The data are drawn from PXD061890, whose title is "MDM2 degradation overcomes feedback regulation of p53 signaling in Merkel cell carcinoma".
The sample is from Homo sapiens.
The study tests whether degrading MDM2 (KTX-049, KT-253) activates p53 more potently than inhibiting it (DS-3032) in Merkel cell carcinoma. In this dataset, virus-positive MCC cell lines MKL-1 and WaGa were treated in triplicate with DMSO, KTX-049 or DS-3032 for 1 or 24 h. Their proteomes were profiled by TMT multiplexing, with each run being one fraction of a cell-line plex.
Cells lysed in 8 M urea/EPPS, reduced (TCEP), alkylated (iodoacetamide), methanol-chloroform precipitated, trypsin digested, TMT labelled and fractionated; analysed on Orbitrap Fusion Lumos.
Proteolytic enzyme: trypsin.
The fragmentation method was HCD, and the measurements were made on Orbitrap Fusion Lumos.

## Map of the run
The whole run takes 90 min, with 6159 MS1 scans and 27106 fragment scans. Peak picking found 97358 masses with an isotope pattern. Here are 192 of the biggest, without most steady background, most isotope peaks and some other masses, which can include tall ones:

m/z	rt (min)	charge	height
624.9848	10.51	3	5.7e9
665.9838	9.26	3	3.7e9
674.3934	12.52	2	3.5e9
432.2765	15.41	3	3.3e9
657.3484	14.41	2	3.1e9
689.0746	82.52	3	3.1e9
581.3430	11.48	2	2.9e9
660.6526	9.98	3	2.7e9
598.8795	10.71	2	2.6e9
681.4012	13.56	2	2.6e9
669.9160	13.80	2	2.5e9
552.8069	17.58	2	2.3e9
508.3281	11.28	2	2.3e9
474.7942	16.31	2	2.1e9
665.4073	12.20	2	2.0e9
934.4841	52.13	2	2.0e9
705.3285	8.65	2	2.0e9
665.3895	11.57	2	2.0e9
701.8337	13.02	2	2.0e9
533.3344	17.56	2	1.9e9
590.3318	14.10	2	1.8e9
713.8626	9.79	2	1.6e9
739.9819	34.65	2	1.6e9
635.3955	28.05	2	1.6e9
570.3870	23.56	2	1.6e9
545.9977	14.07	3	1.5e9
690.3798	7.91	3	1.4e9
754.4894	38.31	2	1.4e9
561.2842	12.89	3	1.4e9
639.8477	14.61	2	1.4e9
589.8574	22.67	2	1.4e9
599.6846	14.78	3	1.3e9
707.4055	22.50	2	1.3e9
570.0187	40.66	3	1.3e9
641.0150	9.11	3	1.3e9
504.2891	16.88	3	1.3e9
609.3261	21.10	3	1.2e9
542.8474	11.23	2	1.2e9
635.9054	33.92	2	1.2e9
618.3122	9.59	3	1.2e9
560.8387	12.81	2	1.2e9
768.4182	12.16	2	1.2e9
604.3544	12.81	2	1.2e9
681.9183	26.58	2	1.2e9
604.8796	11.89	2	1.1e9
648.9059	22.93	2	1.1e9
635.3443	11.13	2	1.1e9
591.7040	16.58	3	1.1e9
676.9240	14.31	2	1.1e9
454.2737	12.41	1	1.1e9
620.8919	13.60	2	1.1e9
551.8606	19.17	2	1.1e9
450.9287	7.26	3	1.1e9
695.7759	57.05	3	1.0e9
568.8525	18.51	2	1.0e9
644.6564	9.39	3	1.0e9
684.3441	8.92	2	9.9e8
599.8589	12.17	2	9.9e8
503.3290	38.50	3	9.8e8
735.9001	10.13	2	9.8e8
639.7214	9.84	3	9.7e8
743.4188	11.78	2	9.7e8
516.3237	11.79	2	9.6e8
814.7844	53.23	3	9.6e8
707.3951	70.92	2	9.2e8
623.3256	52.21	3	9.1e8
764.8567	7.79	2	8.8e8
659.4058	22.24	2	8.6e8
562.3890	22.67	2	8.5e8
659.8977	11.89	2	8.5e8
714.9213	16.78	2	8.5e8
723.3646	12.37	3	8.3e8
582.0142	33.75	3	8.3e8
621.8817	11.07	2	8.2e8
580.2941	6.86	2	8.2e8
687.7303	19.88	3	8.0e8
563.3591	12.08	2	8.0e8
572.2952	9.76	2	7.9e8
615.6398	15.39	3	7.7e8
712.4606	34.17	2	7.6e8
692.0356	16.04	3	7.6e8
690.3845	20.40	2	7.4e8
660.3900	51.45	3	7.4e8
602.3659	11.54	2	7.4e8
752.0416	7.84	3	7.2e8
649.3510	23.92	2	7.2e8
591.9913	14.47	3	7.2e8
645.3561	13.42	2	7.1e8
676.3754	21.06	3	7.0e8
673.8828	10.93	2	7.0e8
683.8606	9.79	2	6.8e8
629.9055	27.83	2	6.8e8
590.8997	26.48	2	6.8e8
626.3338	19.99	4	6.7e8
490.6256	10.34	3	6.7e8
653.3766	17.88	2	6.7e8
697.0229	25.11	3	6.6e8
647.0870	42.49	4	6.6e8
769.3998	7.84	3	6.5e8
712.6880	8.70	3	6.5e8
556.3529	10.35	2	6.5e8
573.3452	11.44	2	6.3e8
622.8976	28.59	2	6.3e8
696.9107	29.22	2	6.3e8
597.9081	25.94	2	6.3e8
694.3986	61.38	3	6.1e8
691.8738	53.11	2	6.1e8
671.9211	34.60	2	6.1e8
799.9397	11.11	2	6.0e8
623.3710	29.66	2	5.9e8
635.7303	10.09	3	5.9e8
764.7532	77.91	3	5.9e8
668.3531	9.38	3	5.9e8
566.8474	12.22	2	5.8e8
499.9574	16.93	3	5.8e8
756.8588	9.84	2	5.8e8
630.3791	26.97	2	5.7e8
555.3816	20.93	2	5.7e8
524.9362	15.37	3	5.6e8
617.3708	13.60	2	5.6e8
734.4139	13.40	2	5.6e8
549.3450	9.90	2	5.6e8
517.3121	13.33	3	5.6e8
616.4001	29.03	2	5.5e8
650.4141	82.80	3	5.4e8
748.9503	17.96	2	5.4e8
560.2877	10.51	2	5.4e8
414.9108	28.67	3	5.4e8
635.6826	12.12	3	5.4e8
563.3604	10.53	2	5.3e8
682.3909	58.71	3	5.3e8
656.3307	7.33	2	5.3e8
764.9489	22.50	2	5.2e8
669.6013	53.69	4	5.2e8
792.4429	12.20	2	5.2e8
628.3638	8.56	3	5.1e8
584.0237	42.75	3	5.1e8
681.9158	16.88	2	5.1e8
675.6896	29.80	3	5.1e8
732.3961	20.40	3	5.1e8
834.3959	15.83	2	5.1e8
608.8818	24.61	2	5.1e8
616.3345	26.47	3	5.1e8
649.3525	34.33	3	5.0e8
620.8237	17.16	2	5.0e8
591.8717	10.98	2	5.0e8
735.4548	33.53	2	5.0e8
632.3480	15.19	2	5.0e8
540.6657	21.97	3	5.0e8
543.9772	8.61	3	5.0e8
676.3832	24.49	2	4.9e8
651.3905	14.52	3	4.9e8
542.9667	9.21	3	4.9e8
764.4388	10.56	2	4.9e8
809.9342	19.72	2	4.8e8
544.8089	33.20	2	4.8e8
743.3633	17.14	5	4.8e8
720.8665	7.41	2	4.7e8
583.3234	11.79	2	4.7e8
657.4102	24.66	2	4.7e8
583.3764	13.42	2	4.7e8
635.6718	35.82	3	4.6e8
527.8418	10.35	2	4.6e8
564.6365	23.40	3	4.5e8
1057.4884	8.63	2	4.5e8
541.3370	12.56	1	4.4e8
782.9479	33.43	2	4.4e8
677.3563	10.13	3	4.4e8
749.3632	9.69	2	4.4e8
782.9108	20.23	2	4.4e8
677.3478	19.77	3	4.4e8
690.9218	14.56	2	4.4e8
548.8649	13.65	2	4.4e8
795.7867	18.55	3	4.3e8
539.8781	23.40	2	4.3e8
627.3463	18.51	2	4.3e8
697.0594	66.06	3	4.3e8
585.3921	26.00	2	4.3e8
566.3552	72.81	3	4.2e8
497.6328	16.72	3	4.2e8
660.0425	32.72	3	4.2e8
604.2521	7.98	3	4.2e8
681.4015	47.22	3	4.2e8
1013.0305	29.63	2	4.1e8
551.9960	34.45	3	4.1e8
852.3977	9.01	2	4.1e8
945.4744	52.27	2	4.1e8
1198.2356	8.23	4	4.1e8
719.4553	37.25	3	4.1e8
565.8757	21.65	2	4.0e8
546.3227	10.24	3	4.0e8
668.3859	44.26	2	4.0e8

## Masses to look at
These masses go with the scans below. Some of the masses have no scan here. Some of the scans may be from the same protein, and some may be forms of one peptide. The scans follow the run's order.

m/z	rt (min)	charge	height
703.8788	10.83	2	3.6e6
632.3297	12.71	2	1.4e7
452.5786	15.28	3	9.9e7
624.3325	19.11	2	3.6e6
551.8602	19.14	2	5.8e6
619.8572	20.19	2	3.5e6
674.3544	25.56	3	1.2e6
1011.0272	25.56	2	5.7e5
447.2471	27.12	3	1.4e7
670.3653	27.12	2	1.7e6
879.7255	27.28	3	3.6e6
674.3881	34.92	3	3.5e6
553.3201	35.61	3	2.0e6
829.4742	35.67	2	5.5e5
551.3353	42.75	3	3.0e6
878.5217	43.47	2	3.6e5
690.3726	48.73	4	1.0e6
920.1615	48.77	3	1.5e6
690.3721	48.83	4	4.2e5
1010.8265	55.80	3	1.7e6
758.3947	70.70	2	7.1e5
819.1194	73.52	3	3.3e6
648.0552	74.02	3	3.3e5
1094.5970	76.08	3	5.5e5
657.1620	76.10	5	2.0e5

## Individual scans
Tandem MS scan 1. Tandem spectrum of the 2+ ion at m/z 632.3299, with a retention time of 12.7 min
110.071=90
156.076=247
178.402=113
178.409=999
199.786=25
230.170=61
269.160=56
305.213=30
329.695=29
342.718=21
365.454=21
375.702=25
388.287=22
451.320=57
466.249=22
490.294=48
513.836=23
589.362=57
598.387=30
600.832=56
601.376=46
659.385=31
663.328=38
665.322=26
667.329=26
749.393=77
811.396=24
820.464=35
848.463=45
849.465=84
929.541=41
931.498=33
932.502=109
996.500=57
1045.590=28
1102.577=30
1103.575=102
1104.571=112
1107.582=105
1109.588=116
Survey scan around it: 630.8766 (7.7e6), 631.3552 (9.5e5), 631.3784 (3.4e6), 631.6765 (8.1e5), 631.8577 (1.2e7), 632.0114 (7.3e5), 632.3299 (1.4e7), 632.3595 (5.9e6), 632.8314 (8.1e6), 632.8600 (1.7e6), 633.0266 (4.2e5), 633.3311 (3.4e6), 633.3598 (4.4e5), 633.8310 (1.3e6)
Possible peptides:
1. (+304.21)-GQVC(+57.02)VM(+15.99)IH: 99%
Protein: RNA-splicing ligase RtcB homolog (RTCB, Q9Y3I0)
Annotation:
110.071=90 immonium H
156.076=247 y1
178.402=113 n/a
178.409=999 n/a
199.786=25 n/a
230.170=61 n/a
269.160=56 y2
305.213=30 cleaved tag
329.695=29 n/a
342.718=21 n/a
365.454=21 n/a
375.702=25 n/a
388.287=22 n/a
451.320=57 n/a
466.249=22 n/a
490.294=48 b2
513.836=23 n/a
589.362=57 b3
598.387=30 n/a
600.832=56 n/a
601.376=46 n/a
659.385=31 n/a
663.328=38 n/a
665.322=26 n/a
667.329=26 n/a
749.393=77 b4
811.396=24 n/a
820.464=35 a5
848.463=45 b5
849.465=84 n/a
929.541=41 n/a
931.498=33 b6-64
932.502=109 n/a
996.500=57 n/a
1045.590=28 n/a
1102.577=30 n/a
1103.575=102 n/a
1104.571=112 n/a
1107.582=105 n/a
1109.588=116 n/a

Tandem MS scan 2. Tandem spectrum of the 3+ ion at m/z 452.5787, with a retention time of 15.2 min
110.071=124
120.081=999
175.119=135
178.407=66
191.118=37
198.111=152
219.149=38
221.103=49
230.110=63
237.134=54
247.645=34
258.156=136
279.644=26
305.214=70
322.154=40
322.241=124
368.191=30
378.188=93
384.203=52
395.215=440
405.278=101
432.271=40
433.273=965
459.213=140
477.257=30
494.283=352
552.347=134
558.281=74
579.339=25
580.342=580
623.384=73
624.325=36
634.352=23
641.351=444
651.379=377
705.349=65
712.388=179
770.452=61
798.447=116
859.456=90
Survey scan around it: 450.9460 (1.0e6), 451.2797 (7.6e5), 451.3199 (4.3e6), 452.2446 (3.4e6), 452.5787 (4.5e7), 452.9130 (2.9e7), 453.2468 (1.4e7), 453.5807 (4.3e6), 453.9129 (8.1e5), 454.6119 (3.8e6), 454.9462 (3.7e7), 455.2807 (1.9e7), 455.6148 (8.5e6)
Possible peptides:
1. (+304.21)-QFAFVHM(+15.99)R: 99%
Protein: RNA-binding protein 14 (RBM14, Q96PK6)
Annotation:
110.071=124 immonium H
120.081=999 immonium F
175.119=135 y1
178.407=66 n/a
191.118=37 n/a
198.111=152 y3-64^2+
219.149=38 n/a
221.103=49 n/a
230.110=63 y3^2+
237.134=54 internal VH
247.645=34 y4-64^2+
258.156=136 y2-64
279.644=26 y4^2+
305.214=70 cleaved tag
322.154=40 y2
322.241=124 n/a
368.191=30 n/a
378.188=93 n/a
384.203=52 internal FVH
395.215=440 y3-64
405.278=101 a1
432.271=40 n/a
433.273=965 b1
459.213=140 y3
477.257=30 n/a
494.283=352 y4-64
552.347=134 a2
558.281=74 y4
579.339=25 n/a
580.342=580 b2
623.384=73 a3
624.325=36 n/a
634.352=23 b3-17
641.351=444 y5-64
651.379=377 b3
705.349=65 y5
712.388=179 y6-64
770.452=61 a4
798.447=116 b4
859.456=90 y7-64

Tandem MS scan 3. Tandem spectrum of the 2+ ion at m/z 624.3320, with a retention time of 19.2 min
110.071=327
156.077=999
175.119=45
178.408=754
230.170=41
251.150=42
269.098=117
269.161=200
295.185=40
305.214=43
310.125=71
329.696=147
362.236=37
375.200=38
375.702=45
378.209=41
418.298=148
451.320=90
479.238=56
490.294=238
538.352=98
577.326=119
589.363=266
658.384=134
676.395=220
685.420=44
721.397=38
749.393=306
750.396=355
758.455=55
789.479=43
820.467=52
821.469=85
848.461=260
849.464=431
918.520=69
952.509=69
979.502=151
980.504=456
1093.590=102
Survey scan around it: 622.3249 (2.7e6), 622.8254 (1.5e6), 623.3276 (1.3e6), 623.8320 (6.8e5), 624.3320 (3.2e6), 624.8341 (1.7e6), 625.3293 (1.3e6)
Relative to scan 1, the neutral mass is about 16.00 Da lighter. Shared peaks include scan 1's b2, b3, b4, b5, y1 and y2.
Possible peptides:
1. (+304.21)-GQVC(+57.02)VMIH: 99%
Protein: RNA-splicing ligase RtcB homolog (RTCB, Q9Y3I0)
Annotation:
110.071=327 immonium H
156.077=999 y1
175.119=45 n/a
178.408=754 n/a
230.170=41 n/a
251.150=42 y2-18
269.098=117 n/a
269.161=200 y2
295.185=40 n/a
305.214=43 cleaved tag
310.125=71 n/a
329.696=147 n/a
362.236=37 b1
375.200=38 n/a
375.702=45 n/a
378.209=41 n/a
418.298=148 n/a
451.320=90 n/a
479.238=56 n/a
490.294=238 b2
538.352=98 n/a
577.326=119 n/a
589.363=266 b3
658.384=134 n/a
676.395=220 n/a
685.420=44 n/a
721.397=38 a4
749.393=306 b4
750.396=355 n/a
758.455=55 n/a
789.479=43 n/a
820.467=52 a5
821.469=85 n/a
848.461=260 b5
849.464=431 n/a
918.520=69 n/a
952.509=69 n/a
979.502=151 b6
980.504=456 n/a
1093.590=102 n/a

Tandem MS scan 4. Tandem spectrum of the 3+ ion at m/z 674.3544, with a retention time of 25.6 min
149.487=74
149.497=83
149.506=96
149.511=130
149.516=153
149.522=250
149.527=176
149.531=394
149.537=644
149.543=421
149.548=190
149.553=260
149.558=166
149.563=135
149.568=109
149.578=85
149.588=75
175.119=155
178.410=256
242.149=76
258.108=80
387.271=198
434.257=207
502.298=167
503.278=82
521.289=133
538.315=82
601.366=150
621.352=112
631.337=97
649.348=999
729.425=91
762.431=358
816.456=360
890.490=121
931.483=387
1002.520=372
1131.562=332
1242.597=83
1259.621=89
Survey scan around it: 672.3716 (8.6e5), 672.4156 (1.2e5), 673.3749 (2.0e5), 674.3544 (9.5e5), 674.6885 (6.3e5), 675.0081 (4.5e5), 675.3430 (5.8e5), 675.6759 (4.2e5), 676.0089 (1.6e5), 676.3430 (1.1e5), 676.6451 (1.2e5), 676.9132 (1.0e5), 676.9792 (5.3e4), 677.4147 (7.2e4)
Possible peptides:
1. (+304.21)-ESQLQEADSQVDLVR: 99%
Protein: Rho GTPase-activating protein 26 (ARHGAP26, Q9UNA1)
Annotation:
149.487=74 n/a
149.497=83 n/a
149.506=96 n/a
149.511=130 n/a
149.516=153 n/a
149.522=250 n/a
149.527=176 n/a
149.531=394 n/a
149.537=644 n/a
149.543=421 n/a
149.548=190 n/a
149.553=260 n/a
149.558=166 n/a
149.563=135 n/a
149.568=109 n/a
149.578=85 n/a
149.588=75 n/a
175.119=155 y1
178.410=256 n/a
242.149=76 internal QL
258.108=80 internal QE
387.271=198 y3
434.257=207 b1
502.298=167 y4
503.278=82 b2-18
521.289=133 b2
538.315=82 n/a
601.366=150 y5
621.352=112 a3
631.337=97 b3-18
649.348=999 b3
729.425=91 y6
762.431=358 b4
816.456=360 y7
890.490=121 b5
931.483=387 y8
1002.520=372 y9
1131.562=332 y10
1242.597=83 y11-17
1259.621=89 y11

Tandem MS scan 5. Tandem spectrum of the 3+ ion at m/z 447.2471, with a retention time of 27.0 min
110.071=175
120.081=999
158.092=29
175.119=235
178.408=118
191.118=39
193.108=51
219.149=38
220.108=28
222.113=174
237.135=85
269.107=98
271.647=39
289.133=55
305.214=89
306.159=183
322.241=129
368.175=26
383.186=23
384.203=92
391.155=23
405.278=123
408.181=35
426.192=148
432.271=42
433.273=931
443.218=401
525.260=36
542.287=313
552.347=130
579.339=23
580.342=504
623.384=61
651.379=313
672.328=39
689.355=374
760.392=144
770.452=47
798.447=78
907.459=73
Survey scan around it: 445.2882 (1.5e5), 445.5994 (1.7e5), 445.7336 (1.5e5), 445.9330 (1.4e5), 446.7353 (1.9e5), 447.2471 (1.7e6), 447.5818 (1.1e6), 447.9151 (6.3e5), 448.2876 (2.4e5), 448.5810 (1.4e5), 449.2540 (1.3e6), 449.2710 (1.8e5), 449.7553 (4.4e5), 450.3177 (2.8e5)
Against scan 2, this peptide measures about 15.99 Da lighter. Shared peaks include scan 2's b1, b2, b3, b4 and y1. Shifted by that mass, divided by the ion's charge: scan 2's y2 to 306.16, y3 to 443.22, y3^2+ to 222.11, y4 to 542.29, y4^2+ to 271.65.
Possible peptides:
1. (+304.21)-QFAFVHMR: 99%
Protein: RNA-binding protein 14 (RBM14, Q96PK6)
Annotation:
110.071=175 immonium H
120.081=999 immonium F
158.092=29 y1-17
175.119=235 y1
178.408=118 n/a
191.118=39 n/a
193.108=51 n/a
219.149=38 n/a
220.108=28 n/a
222.113=174 y3^2+
237.135=85 internal VH
269.107=98 internal HM
271.647=39 y4^2+
289.133=55 y2-17
305.214=89 cleaved tag
306.159=183 y2
322.241=129 n/a
368.175=26 internal VHM
383.186=23 n/a
384.203=92 internal FVH
391.155=23 n/a
405.278=123 a1
408.181=35 n/a
426.192=148 y3-17
432.271=42 n/a
433.273=931 b1
443.218=401 y3
525.260=36 y4-17
542.287=313 y4
552.347=130 a2
579.339=23 n/a
580.342=504 b2
623.384=61 a3
651.379=313 b3
672.328=39 y5-17
689.355=374 y5
760.392=144 y6
770.452=47 a4
798.447=78 b4
907.459=73 y7

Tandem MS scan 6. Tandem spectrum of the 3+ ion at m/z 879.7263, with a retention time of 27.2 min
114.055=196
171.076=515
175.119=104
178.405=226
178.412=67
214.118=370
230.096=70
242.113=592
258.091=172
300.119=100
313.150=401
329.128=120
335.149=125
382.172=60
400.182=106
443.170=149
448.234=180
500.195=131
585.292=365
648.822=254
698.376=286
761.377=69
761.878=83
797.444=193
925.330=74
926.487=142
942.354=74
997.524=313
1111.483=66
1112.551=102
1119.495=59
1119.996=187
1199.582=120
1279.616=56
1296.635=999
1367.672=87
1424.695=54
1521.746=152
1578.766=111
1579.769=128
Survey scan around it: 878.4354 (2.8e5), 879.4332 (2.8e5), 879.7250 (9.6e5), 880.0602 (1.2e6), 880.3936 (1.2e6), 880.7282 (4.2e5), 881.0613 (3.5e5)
Possible peptides:
1. (+42.01)-AGAASPC(+57.02)ANGC(+57.02)GPGAPSDAEVLHLC(+57.02)R: 99%
Protein: 1-phosphatidylinositol 4,5-bisphosphate phosphodiesterase gamma-1 (PLCG1, P19174)
Annotation:
114.055=196 b1
171.076=515 b2
175.119=104 y1
178.405=226 n/a
178.412=67 n/a
214.118=370 a3
230.096=70 internal PC(+57.02)-28
242.113=592 b3
258.091=172 internal PC(+57.02)
300.119=100 internal PSD
313.150=401 b4
329.128=120 internal PC(+57.02)A
335.149=125 y2
382.172=60 b5-18
400.182=106 b5
443.170=149 internal PC(+57.02)AN
448.234=180 y3
500.195=131 internal PC(+57.02)ANG
585.292=365 y4
648.822=254 y11^2+
698.376=286 y5
761.377=69 y14^2+
761.878=83 y14^2+ iso1
797.444=193 y6
925.330=74 n/a
926.487=142 y7
942.354=74 n/a
997.524=313 y8
1111.483=66 n/a
1112.551=102 y9
1119.495=59 y21^2+
1119.996=187 n/a
1199.582=120 y10
1279.616=56 y11-17
1296.635=999 y11
1367.672=87 y12
1424.695=54 y13
1521.746=152 y14
1578.766=111 y15
1579.769=128 y15 iso1

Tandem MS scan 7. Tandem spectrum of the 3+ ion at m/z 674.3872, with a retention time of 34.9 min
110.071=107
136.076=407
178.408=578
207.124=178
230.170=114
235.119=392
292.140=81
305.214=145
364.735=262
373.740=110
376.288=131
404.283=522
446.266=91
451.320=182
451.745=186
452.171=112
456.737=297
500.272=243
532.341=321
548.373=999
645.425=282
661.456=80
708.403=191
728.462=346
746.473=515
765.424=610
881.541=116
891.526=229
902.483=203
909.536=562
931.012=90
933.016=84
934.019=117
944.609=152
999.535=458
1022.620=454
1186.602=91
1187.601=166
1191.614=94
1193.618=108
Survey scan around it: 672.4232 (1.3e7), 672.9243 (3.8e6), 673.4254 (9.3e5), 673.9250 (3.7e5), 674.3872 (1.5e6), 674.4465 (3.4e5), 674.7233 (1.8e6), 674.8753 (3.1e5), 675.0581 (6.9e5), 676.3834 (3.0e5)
Possible peptides:
1. (+304.21)-VQLTYLPHGC(+57.02)PK(+304.21): 99%
Protein: Inositol hexakisphosphate and diphosphoinositol-pentakisphosphate kinase 2 (PPIP5K2, O43314)
Annotation:
110.071=107 immonium H
136.076=407 immonium Y
178.408=578 n/a
207.124=178 internal PH-28
230.170=114 n/a
235.119=392 internal PH
292.140=81 internal PHG
305.214=145 cleaved tag
364.735=262 n/a
373.740=110 n/a
376.288=131 a1
404.283=522 b1
446.266=91 n/a
451.320=182 y1
451.745=186 y5^2+
452.171=112 internal PHGC(+57.02)
456.737=297 n/a
500.272=243 y6^2+
532.341=321 b2
548.373=999 y2
645.425=282 b3
661.456=80 n/a
708.403=191 y3
728.462=346 b4-18
746.473=515 b4
765.424=610 y4
881.541=116 a5
891.526=229 b5-18
902.483=203 y5
909.536=562 b5
931.012=90 n/a
933.016=84 n/a
934.019=117 n/a
944.609=152 n/a
999.535=458 y6
1022.620=454 b6
1186.602=91 n/a
1187.601=166 n/a
1191.614=94 n/a
1193.618=108 n/a

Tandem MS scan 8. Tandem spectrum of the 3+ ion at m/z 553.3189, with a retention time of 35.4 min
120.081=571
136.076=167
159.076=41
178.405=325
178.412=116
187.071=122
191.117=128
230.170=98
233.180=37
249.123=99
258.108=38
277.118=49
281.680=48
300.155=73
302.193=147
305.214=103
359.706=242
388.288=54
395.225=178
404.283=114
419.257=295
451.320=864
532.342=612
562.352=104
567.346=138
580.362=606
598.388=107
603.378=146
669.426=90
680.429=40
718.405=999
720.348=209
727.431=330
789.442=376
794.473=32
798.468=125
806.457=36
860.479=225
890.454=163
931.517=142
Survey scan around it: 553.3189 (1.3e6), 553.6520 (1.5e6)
Possible peptides:
1. (+304.21)-NLADAAAFEK(+304.21): 99%
Protein: Adhesion G protein-coupled receptor L1 (ADGRL1, O94910)
Annotation:
120.081=571 immonium F
136.076=167 n/a
159.076=41 internal AD-28
178.405=325 n/a
178.412=116 n/a
187.071=122 internal AD
191.117=128 n/a
230.170=98 n/a
233.180=37 n/a
249.123=99 internal FE-28
258.108=38 internal ADA
277.118=49 internal FE
281.680=48 y2-18^2+
300.155=73 internal LAD
302.193=147 n/a
305.214=103 cleaved tag
359.706=242 n/a
388.288=54 n/a
395.225=178 n/a
404.283=114 n/a
419.257=295 b1
451.320=864 y1
532.342=612 b2
562.352=104 y2-18
567.346=138 n/a
580.362=606 y2
598.388=107 n/a
603.378=146 b3
669.426=90 n/a
680.429=40 n/a
718.405=999 b4
720.348=209 n/a
727.431=330 y3
789.442=376 b5
794.473=32 n/a
798.468=125 y4
806.457=36 n/a
860.479=225 b6
890.454=163 n/a
931.517=142 b7

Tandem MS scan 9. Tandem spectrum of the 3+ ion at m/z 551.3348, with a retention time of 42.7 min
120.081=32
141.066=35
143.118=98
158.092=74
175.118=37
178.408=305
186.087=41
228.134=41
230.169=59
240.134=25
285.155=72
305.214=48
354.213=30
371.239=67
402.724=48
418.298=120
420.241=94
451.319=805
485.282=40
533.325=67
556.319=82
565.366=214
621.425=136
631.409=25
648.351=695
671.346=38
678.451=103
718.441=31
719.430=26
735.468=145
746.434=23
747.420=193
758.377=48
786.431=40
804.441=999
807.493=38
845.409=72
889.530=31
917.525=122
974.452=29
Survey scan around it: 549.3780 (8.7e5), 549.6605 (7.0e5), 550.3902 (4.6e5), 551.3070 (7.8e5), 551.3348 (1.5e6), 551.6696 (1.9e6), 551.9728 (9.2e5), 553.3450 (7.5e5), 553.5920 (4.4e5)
Possible peptides:
1. (+304.21)-DLDVGINAVK(+304.21): 99%
Protein: Protocadherin beta-11 (PCDHB11, Q9Y5F2) (or a close relative)
Annotation:
120.081=32 n/a
141.066=35 n/a
143.118=98 n/a
158.092=74 internal NA-28
175.118=37 n/a
178.408=305 n/a
186.087=41 internal NA
228.134=41 internal IN
230.169=59 n/a
240.134=25 n/a
285.155=72 internal GIN
305.214=48 cleaved tag
354.213=30 n/a
371.239=67 n/a
402.724=48 n/a
418.298=120 n/a
420.241=94 b1
451.319=805 y1
485.282=40 n/a
533.325=67 b2
556.319=82 n/a
565.366=214 n/a
621.425=136 y3
631.409=25 n/a
648.351=695 b3
671.346=38 n/a
678.451=103 n/a
718.441=31 y4-17
719.430=26 a4
735.468=145 y4
746.434=23 n/a
747.420=193 b4
758.377=48 n/a
786.431=40 b5-18
804.441=999 b5
807.493=38 n/a
845.409=72 n/a
889.530=31 a6
917.525=122 b6
974.452=29 n/a
Likely co-fragmented peptide: (+304.21)-LFLESSDANPVR [z=3] - 175.12 y1; 371.24 y3; 485.28 y4; 556.32 y5; 565.37 b2; 671.35 y6; 678.45 b3; 758.38 y7; 807.49 b4; 845.41 y8; 974.45 y9

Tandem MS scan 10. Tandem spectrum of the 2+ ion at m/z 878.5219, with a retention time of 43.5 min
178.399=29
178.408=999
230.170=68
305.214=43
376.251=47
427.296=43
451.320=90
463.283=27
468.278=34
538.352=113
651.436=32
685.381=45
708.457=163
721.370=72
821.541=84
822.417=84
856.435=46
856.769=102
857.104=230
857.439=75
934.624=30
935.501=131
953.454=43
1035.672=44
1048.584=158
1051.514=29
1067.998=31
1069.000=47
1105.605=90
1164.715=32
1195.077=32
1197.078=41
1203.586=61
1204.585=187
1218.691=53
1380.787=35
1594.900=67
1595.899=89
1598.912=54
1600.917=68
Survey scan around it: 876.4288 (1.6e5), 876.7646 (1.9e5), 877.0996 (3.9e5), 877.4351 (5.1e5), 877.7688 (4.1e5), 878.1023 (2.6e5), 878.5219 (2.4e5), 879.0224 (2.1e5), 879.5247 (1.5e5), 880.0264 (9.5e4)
Possible peptides:
1. (+304.21)-ASEETLLGISK(+304.21): 99%
Protein: Nucleolus and neural progenitor protein (NEPRO, Q6NW34)
Annotation:
178.399=29 n/a
178.408=999 n/a
230.170=68 n/a
305.214=43 cleaved tag
376.251=47 b1
427.296=43 n/a
451.320=90 y1
463.283=27 b2
468.278=34 n/a
538.352=113 y2
651.436=32 y3
685.381=45 n/a
708.457=163 y4
721.370=72 b4
821.541=84 y5
822.417=84 b5
856.435=46 n/a
856.769=102 n/a
857.104=230 n/a
857.439=75 n/a
934.624=30 y6
935.501=131 b6
953.454=43 n/a
1035.672=44 y7
1048.584=158 b7
1051.514=29 n/a
1067.998=31 n/a
1069.000=47 n/a
1105.605=90 b8
1164.715=32 y8
1195.077=32 n/a
1197.078=41 n/a
1203.586=61 n/a
1204.585=187 n/a
1218.691=53 b9
1380.787=35 y10
1594.900=67 n/a
1595.899=89 n/a
1598.912=54 n/a
1600.917=68 n/a

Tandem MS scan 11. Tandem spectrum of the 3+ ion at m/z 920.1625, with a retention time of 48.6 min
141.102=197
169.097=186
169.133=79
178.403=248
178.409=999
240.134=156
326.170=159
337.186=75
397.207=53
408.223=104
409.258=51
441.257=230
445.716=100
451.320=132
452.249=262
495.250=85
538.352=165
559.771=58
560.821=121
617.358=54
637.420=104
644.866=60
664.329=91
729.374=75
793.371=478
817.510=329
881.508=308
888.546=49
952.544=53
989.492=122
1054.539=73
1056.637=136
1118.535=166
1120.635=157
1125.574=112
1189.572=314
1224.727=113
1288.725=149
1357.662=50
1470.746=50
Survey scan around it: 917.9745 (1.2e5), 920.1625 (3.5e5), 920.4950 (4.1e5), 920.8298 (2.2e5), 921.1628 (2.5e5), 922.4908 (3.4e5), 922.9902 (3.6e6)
Possible peptides:
1. (+304.21)-M(+15.99)PDEPVEAPALPAPAAPM(+15.99)VSK(+304.21): 99%
Protein: Bromodomain-containing protein 3 (BRD3, Q15059)
Annotation:
141.102=197 internal AP-28
169.097=186 internal AP
169.133=79 n/a
178.403=248 n/a
178.409=999 n/a
240.134=156 internal APA
326.170=159 internal EPV
337.186=75 internal PAPA
397.207=53 internal PVEA
408.223=104 internal PAPAA
409.258=51 y5-64^2+
441.257=230 y5^2+
445.716=100 n/a
451.320=132 y1
452.249=262 b1
495.250=85 n/a
538.352=165 y2
559.771=58 n/a
560.821=121 y8^2+
617.358=54 n/a
637.420=104 y3
644.866=60 y10^2+
664.329=91 b3
729.374=75 b4-64
793.371=478 b4
817.510=329 y5-64
881.508=308 y5
888.546=49 y6-64
952.544=53 y6
989.492=122 b6
1054.539=73 b7-64
1056.637=136 y8-64
1118.535=166 b7
1120.635=157 y8
1125.574=112 b8-64
1189.572=314 b8
1224.727=113 y10-64
1288.725=149 y10
1357.662=50 b10
1470.746=50 b11

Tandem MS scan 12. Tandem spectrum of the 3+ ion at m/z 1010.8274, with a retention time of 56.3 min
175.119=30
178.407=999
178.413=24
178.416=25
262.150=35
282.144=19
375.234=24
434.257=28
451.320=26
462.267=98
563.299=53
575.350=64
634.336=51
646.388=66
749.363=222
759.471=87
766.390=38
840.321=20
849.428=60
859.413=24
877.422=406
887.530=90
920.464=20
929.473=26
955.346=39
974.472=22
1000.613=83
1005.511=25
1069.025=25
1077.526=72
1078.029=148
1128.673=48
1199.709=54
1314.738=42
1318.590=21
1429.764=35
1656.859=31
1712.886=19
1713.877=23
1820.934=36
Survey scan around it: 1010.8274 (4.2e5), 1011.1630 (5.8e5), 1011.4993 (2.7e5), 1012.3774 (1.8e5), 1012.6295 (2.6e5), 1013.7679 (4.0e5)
Possible peptides:
1. (+304.21)-EEADQPPSC(+57.02)GPEDDAQLQLALSLSR: 99%
Protein: Epsin-1 (EPN1, Q9Y6I3)
Annotation:
175.119=30 y1
178.407=999 n/a
178.413=24 n/a
178.416=25 n/a
262.150=35 y2
282.144=19 internal PPS
375.234=24 y3
434.257=28 b1
451.320=26 n/a
462.267=98 y4
563.299=53 b2
575.350=64 y5
634.336=51 b3
646.388=66 y6
749.363=222 b4
759.471=87 y7
766.390=38 n/a
840.321=20 n/a
849.428=60 a5
859.413=24 b5-18
877.422=406 b5
887.530=90 y8
920.464=20 n/a
929.473=26 n/a
955.346=39 n/a
974.472=22 b6
1000.613=83 y9
1005.511=25 n/a
1069.025=25 n/a
1077.526=72 y20^2+
1078.029=148 y20^2+ iso1
1128.673=48 y10
1199.709=54 y11
1314.738=42 y12
1318.590=21 b9
1429.764=35 y13
1656.859=31 n/a
1712.886=19 y16
1713.877=23 y16 iso1
1820.934=36 n/a

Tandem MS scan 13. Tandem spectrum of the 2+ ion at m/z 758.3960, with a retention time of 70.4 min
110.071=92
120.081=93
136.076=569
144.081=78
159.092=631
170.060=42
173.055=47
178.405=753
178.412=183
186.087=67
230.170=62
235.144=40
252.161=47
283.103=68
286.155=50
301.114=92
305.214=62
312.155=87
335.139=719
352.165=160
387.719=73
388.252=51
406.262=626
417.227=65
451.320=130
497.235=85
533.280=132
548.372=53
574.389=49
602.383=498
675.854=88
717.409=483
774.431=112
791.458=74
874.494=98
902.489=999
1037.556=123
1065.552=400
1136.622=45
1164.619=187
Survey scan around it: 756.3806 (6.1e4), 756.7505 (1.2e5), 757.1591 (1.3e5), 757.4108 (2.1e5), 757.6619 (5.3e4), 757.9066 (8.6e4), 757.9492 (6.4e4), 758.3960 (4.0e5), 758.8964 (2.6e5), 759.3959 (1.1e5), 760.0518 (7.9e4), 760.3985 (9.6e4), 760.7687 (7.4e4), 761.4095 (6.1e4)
Possible peptides:
1. (+304.21)-TPVDGQYVWF: 99%
Protein: Mitochondrial inner membrane m-AAA protease component AFG3L2 (AFG3L2, Q9Y4W6)
Annotation:
110.071=92 n/a
120.081=93 immonium F
136.076=569 immonium Y
144.081=78 n/a
159.092=631 immonium W
170.060=42 n/a
173.055=47 internal DG
178.405=753 n/a
178.412=183 n/a
186.087=67 internal GQ
230.170=62 n/a
235.144=40 n/a
252.161=47 n/a
283.103=68 n/a
286.155=50 internal VW
301.114=92 internal DGQ
305.214=62 cleaved tag
312.155=87 internal PVD
335.139=719 n/a
352.165=160 y2
387.719=73 n/a
388.252=51 n/a
406.262=626 b1
417.227=65 n/a
451.320=130 n/a
497.235=85 internal PVDGQ
533.280=132 n/a
548.372=53 n/a
574.389=49 a3
602.383=498 b3
675.854=88 n/a
717.409=483 b4
774.431=112 b5
791.458=74 n/a
874.494=98 a6
902.489=999 b6
1037.556=123 a7
1065.552=400 b7
1136.622=45 a8
1164.619=187 b8

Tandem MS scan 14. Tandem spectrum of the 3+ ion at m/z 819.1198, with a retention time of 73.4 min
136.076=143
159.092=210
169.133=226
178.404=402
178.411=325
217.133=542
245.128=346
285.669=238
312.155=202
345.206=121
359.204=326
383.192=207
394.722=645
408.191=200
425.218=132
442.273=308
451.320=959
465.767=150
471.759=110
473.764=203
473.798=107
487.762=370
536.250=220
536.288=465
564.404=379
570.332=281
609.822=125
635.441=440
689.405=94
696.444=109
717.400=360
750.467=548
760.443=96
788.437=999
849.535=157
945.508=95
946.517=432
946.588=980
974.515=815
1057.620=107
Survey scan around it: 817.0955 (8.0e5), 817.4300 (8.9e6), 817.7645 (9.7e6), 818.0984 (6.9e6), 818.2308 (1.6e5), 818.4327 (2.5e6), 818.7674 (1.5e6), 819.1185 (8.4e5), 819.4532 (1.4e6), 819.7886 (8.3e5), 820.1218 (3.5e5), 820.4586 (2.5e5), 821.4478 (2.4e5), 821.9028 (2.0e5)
Possible peptides:
1. (+304.21)-HQFAWPFYQPVDAIK(+304.21): 99%
Protein: Bromodomain-containing protein 3 (BRD3, Q15059)
Annotation:
136.076=143 immonium Y
159.092=210 immonium W
169.133=226 n/a
178.404=402 n/a
178.411=325 n/a
217.133=542 internal PF-28
245.128=346 internal PF
285.669=238 b2^2+
312.155=202 internal PVD
345.206=121 n/a
359.204=326 b3^2+
383.192=207 internal PVDA
394.722=645 b4^2+
408.191=200 internal PFY
425.218=132 n/a
442.273=308 b1
451.320=959 y1
465.767=150 n/a
471.759=110 n/a
473.764=203 n/a
473.798=107 y6^2+
487.762=370 b5^2+
536.250=220 internal PFYQ
536.288=465 b6^2+
564.404=379 y2
570.332=281 b2
609.822=125 b7^2+
635.441=440 y3
689.405=94 a3
696.444=109 n/a
717.400=360 b3
750.467=548 y4
760.443=96 a4
788.437=999 b4
849.535=157 y5
945.508=95 n/a
946.517=432 a5
946.588=980 y6
974.515=815 b5
1057.620=107 y7-17

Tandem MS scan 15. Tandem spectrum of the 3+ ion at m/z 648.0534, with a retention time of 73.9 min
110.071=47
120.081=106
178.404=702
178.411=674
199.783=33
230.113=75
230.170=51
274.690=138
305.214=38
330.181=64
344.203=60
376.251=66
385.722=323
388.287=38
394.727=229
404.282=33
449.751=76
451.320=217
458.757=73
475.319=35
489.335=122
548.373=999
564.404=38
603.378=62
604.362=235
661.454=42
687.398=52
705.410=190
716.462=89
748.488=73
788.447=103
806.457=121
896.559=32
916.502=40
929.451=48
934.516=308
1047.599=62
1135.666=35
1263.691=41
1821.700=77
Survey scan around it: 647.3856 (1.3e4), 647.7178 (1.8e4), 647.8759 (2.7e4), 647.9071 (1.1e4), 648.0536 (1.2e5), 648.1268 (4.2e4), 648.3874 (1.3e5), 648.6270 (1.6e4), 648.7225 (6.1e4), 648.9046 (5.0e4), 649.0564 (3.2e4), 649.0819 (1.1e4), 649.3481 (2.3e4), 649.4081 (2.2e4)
Possible peptides:
1. (+304.21)-AIDTTQLFSLPK(+304.21): 99%
Protein: Phosphoenolpyruvate carboxykinase [GTP], mitochondrial (PCK2, Q16822)
Annotation:
110.071=47 n/a
120.081=106 immonium F
178.404=702 n/a
178.411=674 n/a
199.783=33 n/a
230.113=75 internal TQ
230.170=51 n/a
274.690=138 y2^2+
305.214=38 cleaved tag
330.181=64 n/a
344.203=60 n/a
376.251=66 b1
385.722=323 n/a
388.287=38 n/a
394.727=229 n/a
404.282=33 n/a
449.751=76 n/a
451.320=217 y1
458.757=73 n/a
475.319=35 n/a
489.335=122 b2
548.373=999 y2
564.404=38 n/a
603.378=62 n/a
604.362=235 b3
661.454=42 y3
687.398=52 b4-18
705.410=190 b4
716.462=89 n/a
748.488=73 y4
788.447=103 b5-18
806.457=121 b5
896.559=32 n/a
916.502=40 b6-18
929.451=48 n/a
934.516=308 b6
1047.599=62 b7
1135.666=35 n/a
1263.691=41 b9-18
1821.700=77 n/a

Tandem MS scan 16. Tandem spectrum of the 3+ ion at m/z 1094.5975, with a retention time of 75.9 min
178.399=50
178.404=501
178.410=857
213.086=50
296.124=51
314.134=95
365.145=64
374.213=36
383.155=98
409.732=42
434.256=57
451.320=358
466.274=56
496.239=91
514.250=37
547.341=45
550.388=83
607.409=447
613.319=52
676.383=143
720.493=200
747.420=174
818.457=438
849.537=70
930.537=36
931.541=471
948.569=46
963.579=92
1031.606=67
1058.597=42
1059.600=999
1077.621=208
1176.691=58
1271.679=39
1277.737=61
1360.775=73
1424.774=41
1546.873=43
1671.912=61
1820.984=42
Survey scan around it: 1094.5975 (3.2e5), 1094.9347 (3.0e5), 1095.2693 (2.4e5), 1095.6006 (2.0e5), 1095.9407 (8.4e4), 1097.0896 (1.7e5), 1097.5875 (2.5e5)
Possible peptides:
1. (+304.21)-ELEAAIQPDTSLVSVM(+15.99)TVNNEIGVK(+304.21): 99%
Protein: Cysteine desulfurase (NFS1, Q9Y697)
Annotation:
178.399=50 n/a
178.404=501 n/a
178.410=857 n/a
213.086=50 internal PD
296.124=51 internal PDT-18
314.134=95 internal PDT
365.145=64 n/a
374.213=36 n/a
383.155=98 n/a
409.732=42 n/a
434.256=57 b1
451.320=358 y1
466.274=56 n/a
496.239=91 n/a
514.250=37 internal PDTSL
547.341=45 b2
550.388=83 y2
607.409=447 y3
613.319=52 internal PDTSLV
676.383=143 b3
720.493=200 y4
747.420=174 b4
818.457=438 b5
849.537=70 y5
930.537=36 n/a
931.541=471 b6
948.569=46 n/a
963.579=92 y6
1031.606=67 a7
1058.597=42 n/a
1059.600=999 b7
1077.621=208 y7
1176.691=58 y8
1271.679=39 b9
1277.737=61 y9
1360.775=73 y10-64
1424.774=41 y10
1546.873=43 y12-64
1671.912=61 b13
1820.984=42 n/a

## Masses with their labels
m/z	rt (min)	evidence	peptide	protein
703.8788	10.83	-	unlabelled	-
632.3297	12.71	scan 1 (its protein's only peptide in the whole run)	(+304.21)-GQVC(+57.02)VM(+15.99)IH	RTCB (rests on one peptide)
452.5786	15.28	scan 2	(+304.21)-QFAFVHM(+15.99)R	RBM14
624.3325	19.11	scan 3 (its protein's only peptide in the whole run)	(+304.21)-GQVC(+57.02)VMIH	RTCB (rests on one peptide)
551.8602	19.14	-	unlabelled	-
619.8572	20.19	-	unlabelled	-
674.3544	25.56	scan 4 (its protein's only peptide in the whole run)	(+304.21)-ESQLQEADSQVDLVR	ARHGAP26 (rests on one peptide)
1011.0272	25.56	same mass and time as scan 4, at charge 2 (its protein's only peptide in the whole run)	(+304.21)-ESQLQEADSQVDLVR	ARHGAP26 (rests on one peptide)
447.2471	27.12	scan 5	(+304.21)-QFAFVHMR	RBM14
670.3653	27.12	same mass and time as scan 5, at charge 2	(+304.21)-QFAFVHMR	RBM14
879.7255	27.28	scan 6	(+42.01)-AGAASPC(+57.02)ANGC(+57.02)GPGAPSDAEVLHLC(+57.02)R	PLCG1
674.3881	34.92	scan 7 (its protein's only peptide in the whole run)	(+304.21)-VQLTYLPHGC(+57.02)PK(+304.21)	PPIP5K2 (rests on one peptide)
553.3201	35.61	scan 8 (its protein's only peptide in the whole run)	(+304.21)-NLADAAAFEK(+304.21)	ADGRL1 (rests on one peptide)
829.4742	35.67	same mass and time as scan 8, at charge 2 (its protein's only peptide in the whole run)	(+304.21)-NLADAAAFEK(+304.21)	ADGRL1 (rests on one peptide)
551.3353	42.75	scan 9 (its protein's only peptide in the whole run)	(+304.21)-DLDVGINAVK(+304.21)	PCDHB11 (or a close relative) (rests on one peptide)
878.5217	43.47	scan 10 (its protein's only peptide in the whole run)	(+304.21)-ASEETLLGISK(+304.21)	NEPRO (rests on one peptide)
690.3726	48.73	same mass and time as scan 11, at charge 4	(+304.21)-M(+15.99)PDEPVEAPALPAPAAPM(+15.99)VSK(+304.21)	BRD3
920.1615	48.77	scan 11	(+304.21)-M(+15.99)PDEPVEAPALPAPAAPM(+15.99)VSK(+304.21)	BRD3
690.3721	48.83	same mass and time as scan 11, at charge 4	(+304.21)-M(+15.99)PDEPVEAPALPAPAAPM(+15.99)VSK(+304.21)	BRD3
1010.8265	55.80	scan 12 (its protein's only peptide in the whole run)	(+304.21)-EEADQPPSC(+57.02)GPEDDAQLQLALSLSR	EPN1 (rests on one peptide)
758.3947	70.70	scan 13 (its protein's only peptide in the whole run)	(+304.21)-TPVDGQYVWF	AFG3L2 (rests on one peptide)
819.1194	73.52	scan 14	(+304.21)-HQFAWPFYQPVDAIK(+304.21)	BRD3
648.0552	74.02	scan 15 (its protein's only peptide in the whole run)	(+304.21)-AIDTTQLFSLPK(+304.21)	PCK2 (rests on one peptide)
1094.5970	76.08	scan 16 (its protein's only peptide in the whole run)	(+304.21)-ELEAAIQPDTSLVSVM(+15.99)TVNNEIGVK(+304.21)	NFS1 (rests on one peptide)
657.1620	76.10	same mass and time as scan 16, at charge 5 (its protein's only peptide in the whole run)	(+304.21)-ELEAAIQPDTSLVSVM(+15.99)TVNNEIGVK(+304.21)	NFS1 (rests on one peptide)

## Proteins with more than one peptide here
- Scans 11 and 14: 2 peptides of Bromodomain-containing protein 3 (BRD3, Q15059). These scans cover residues 53-67 and 415-435 of its 726 residues.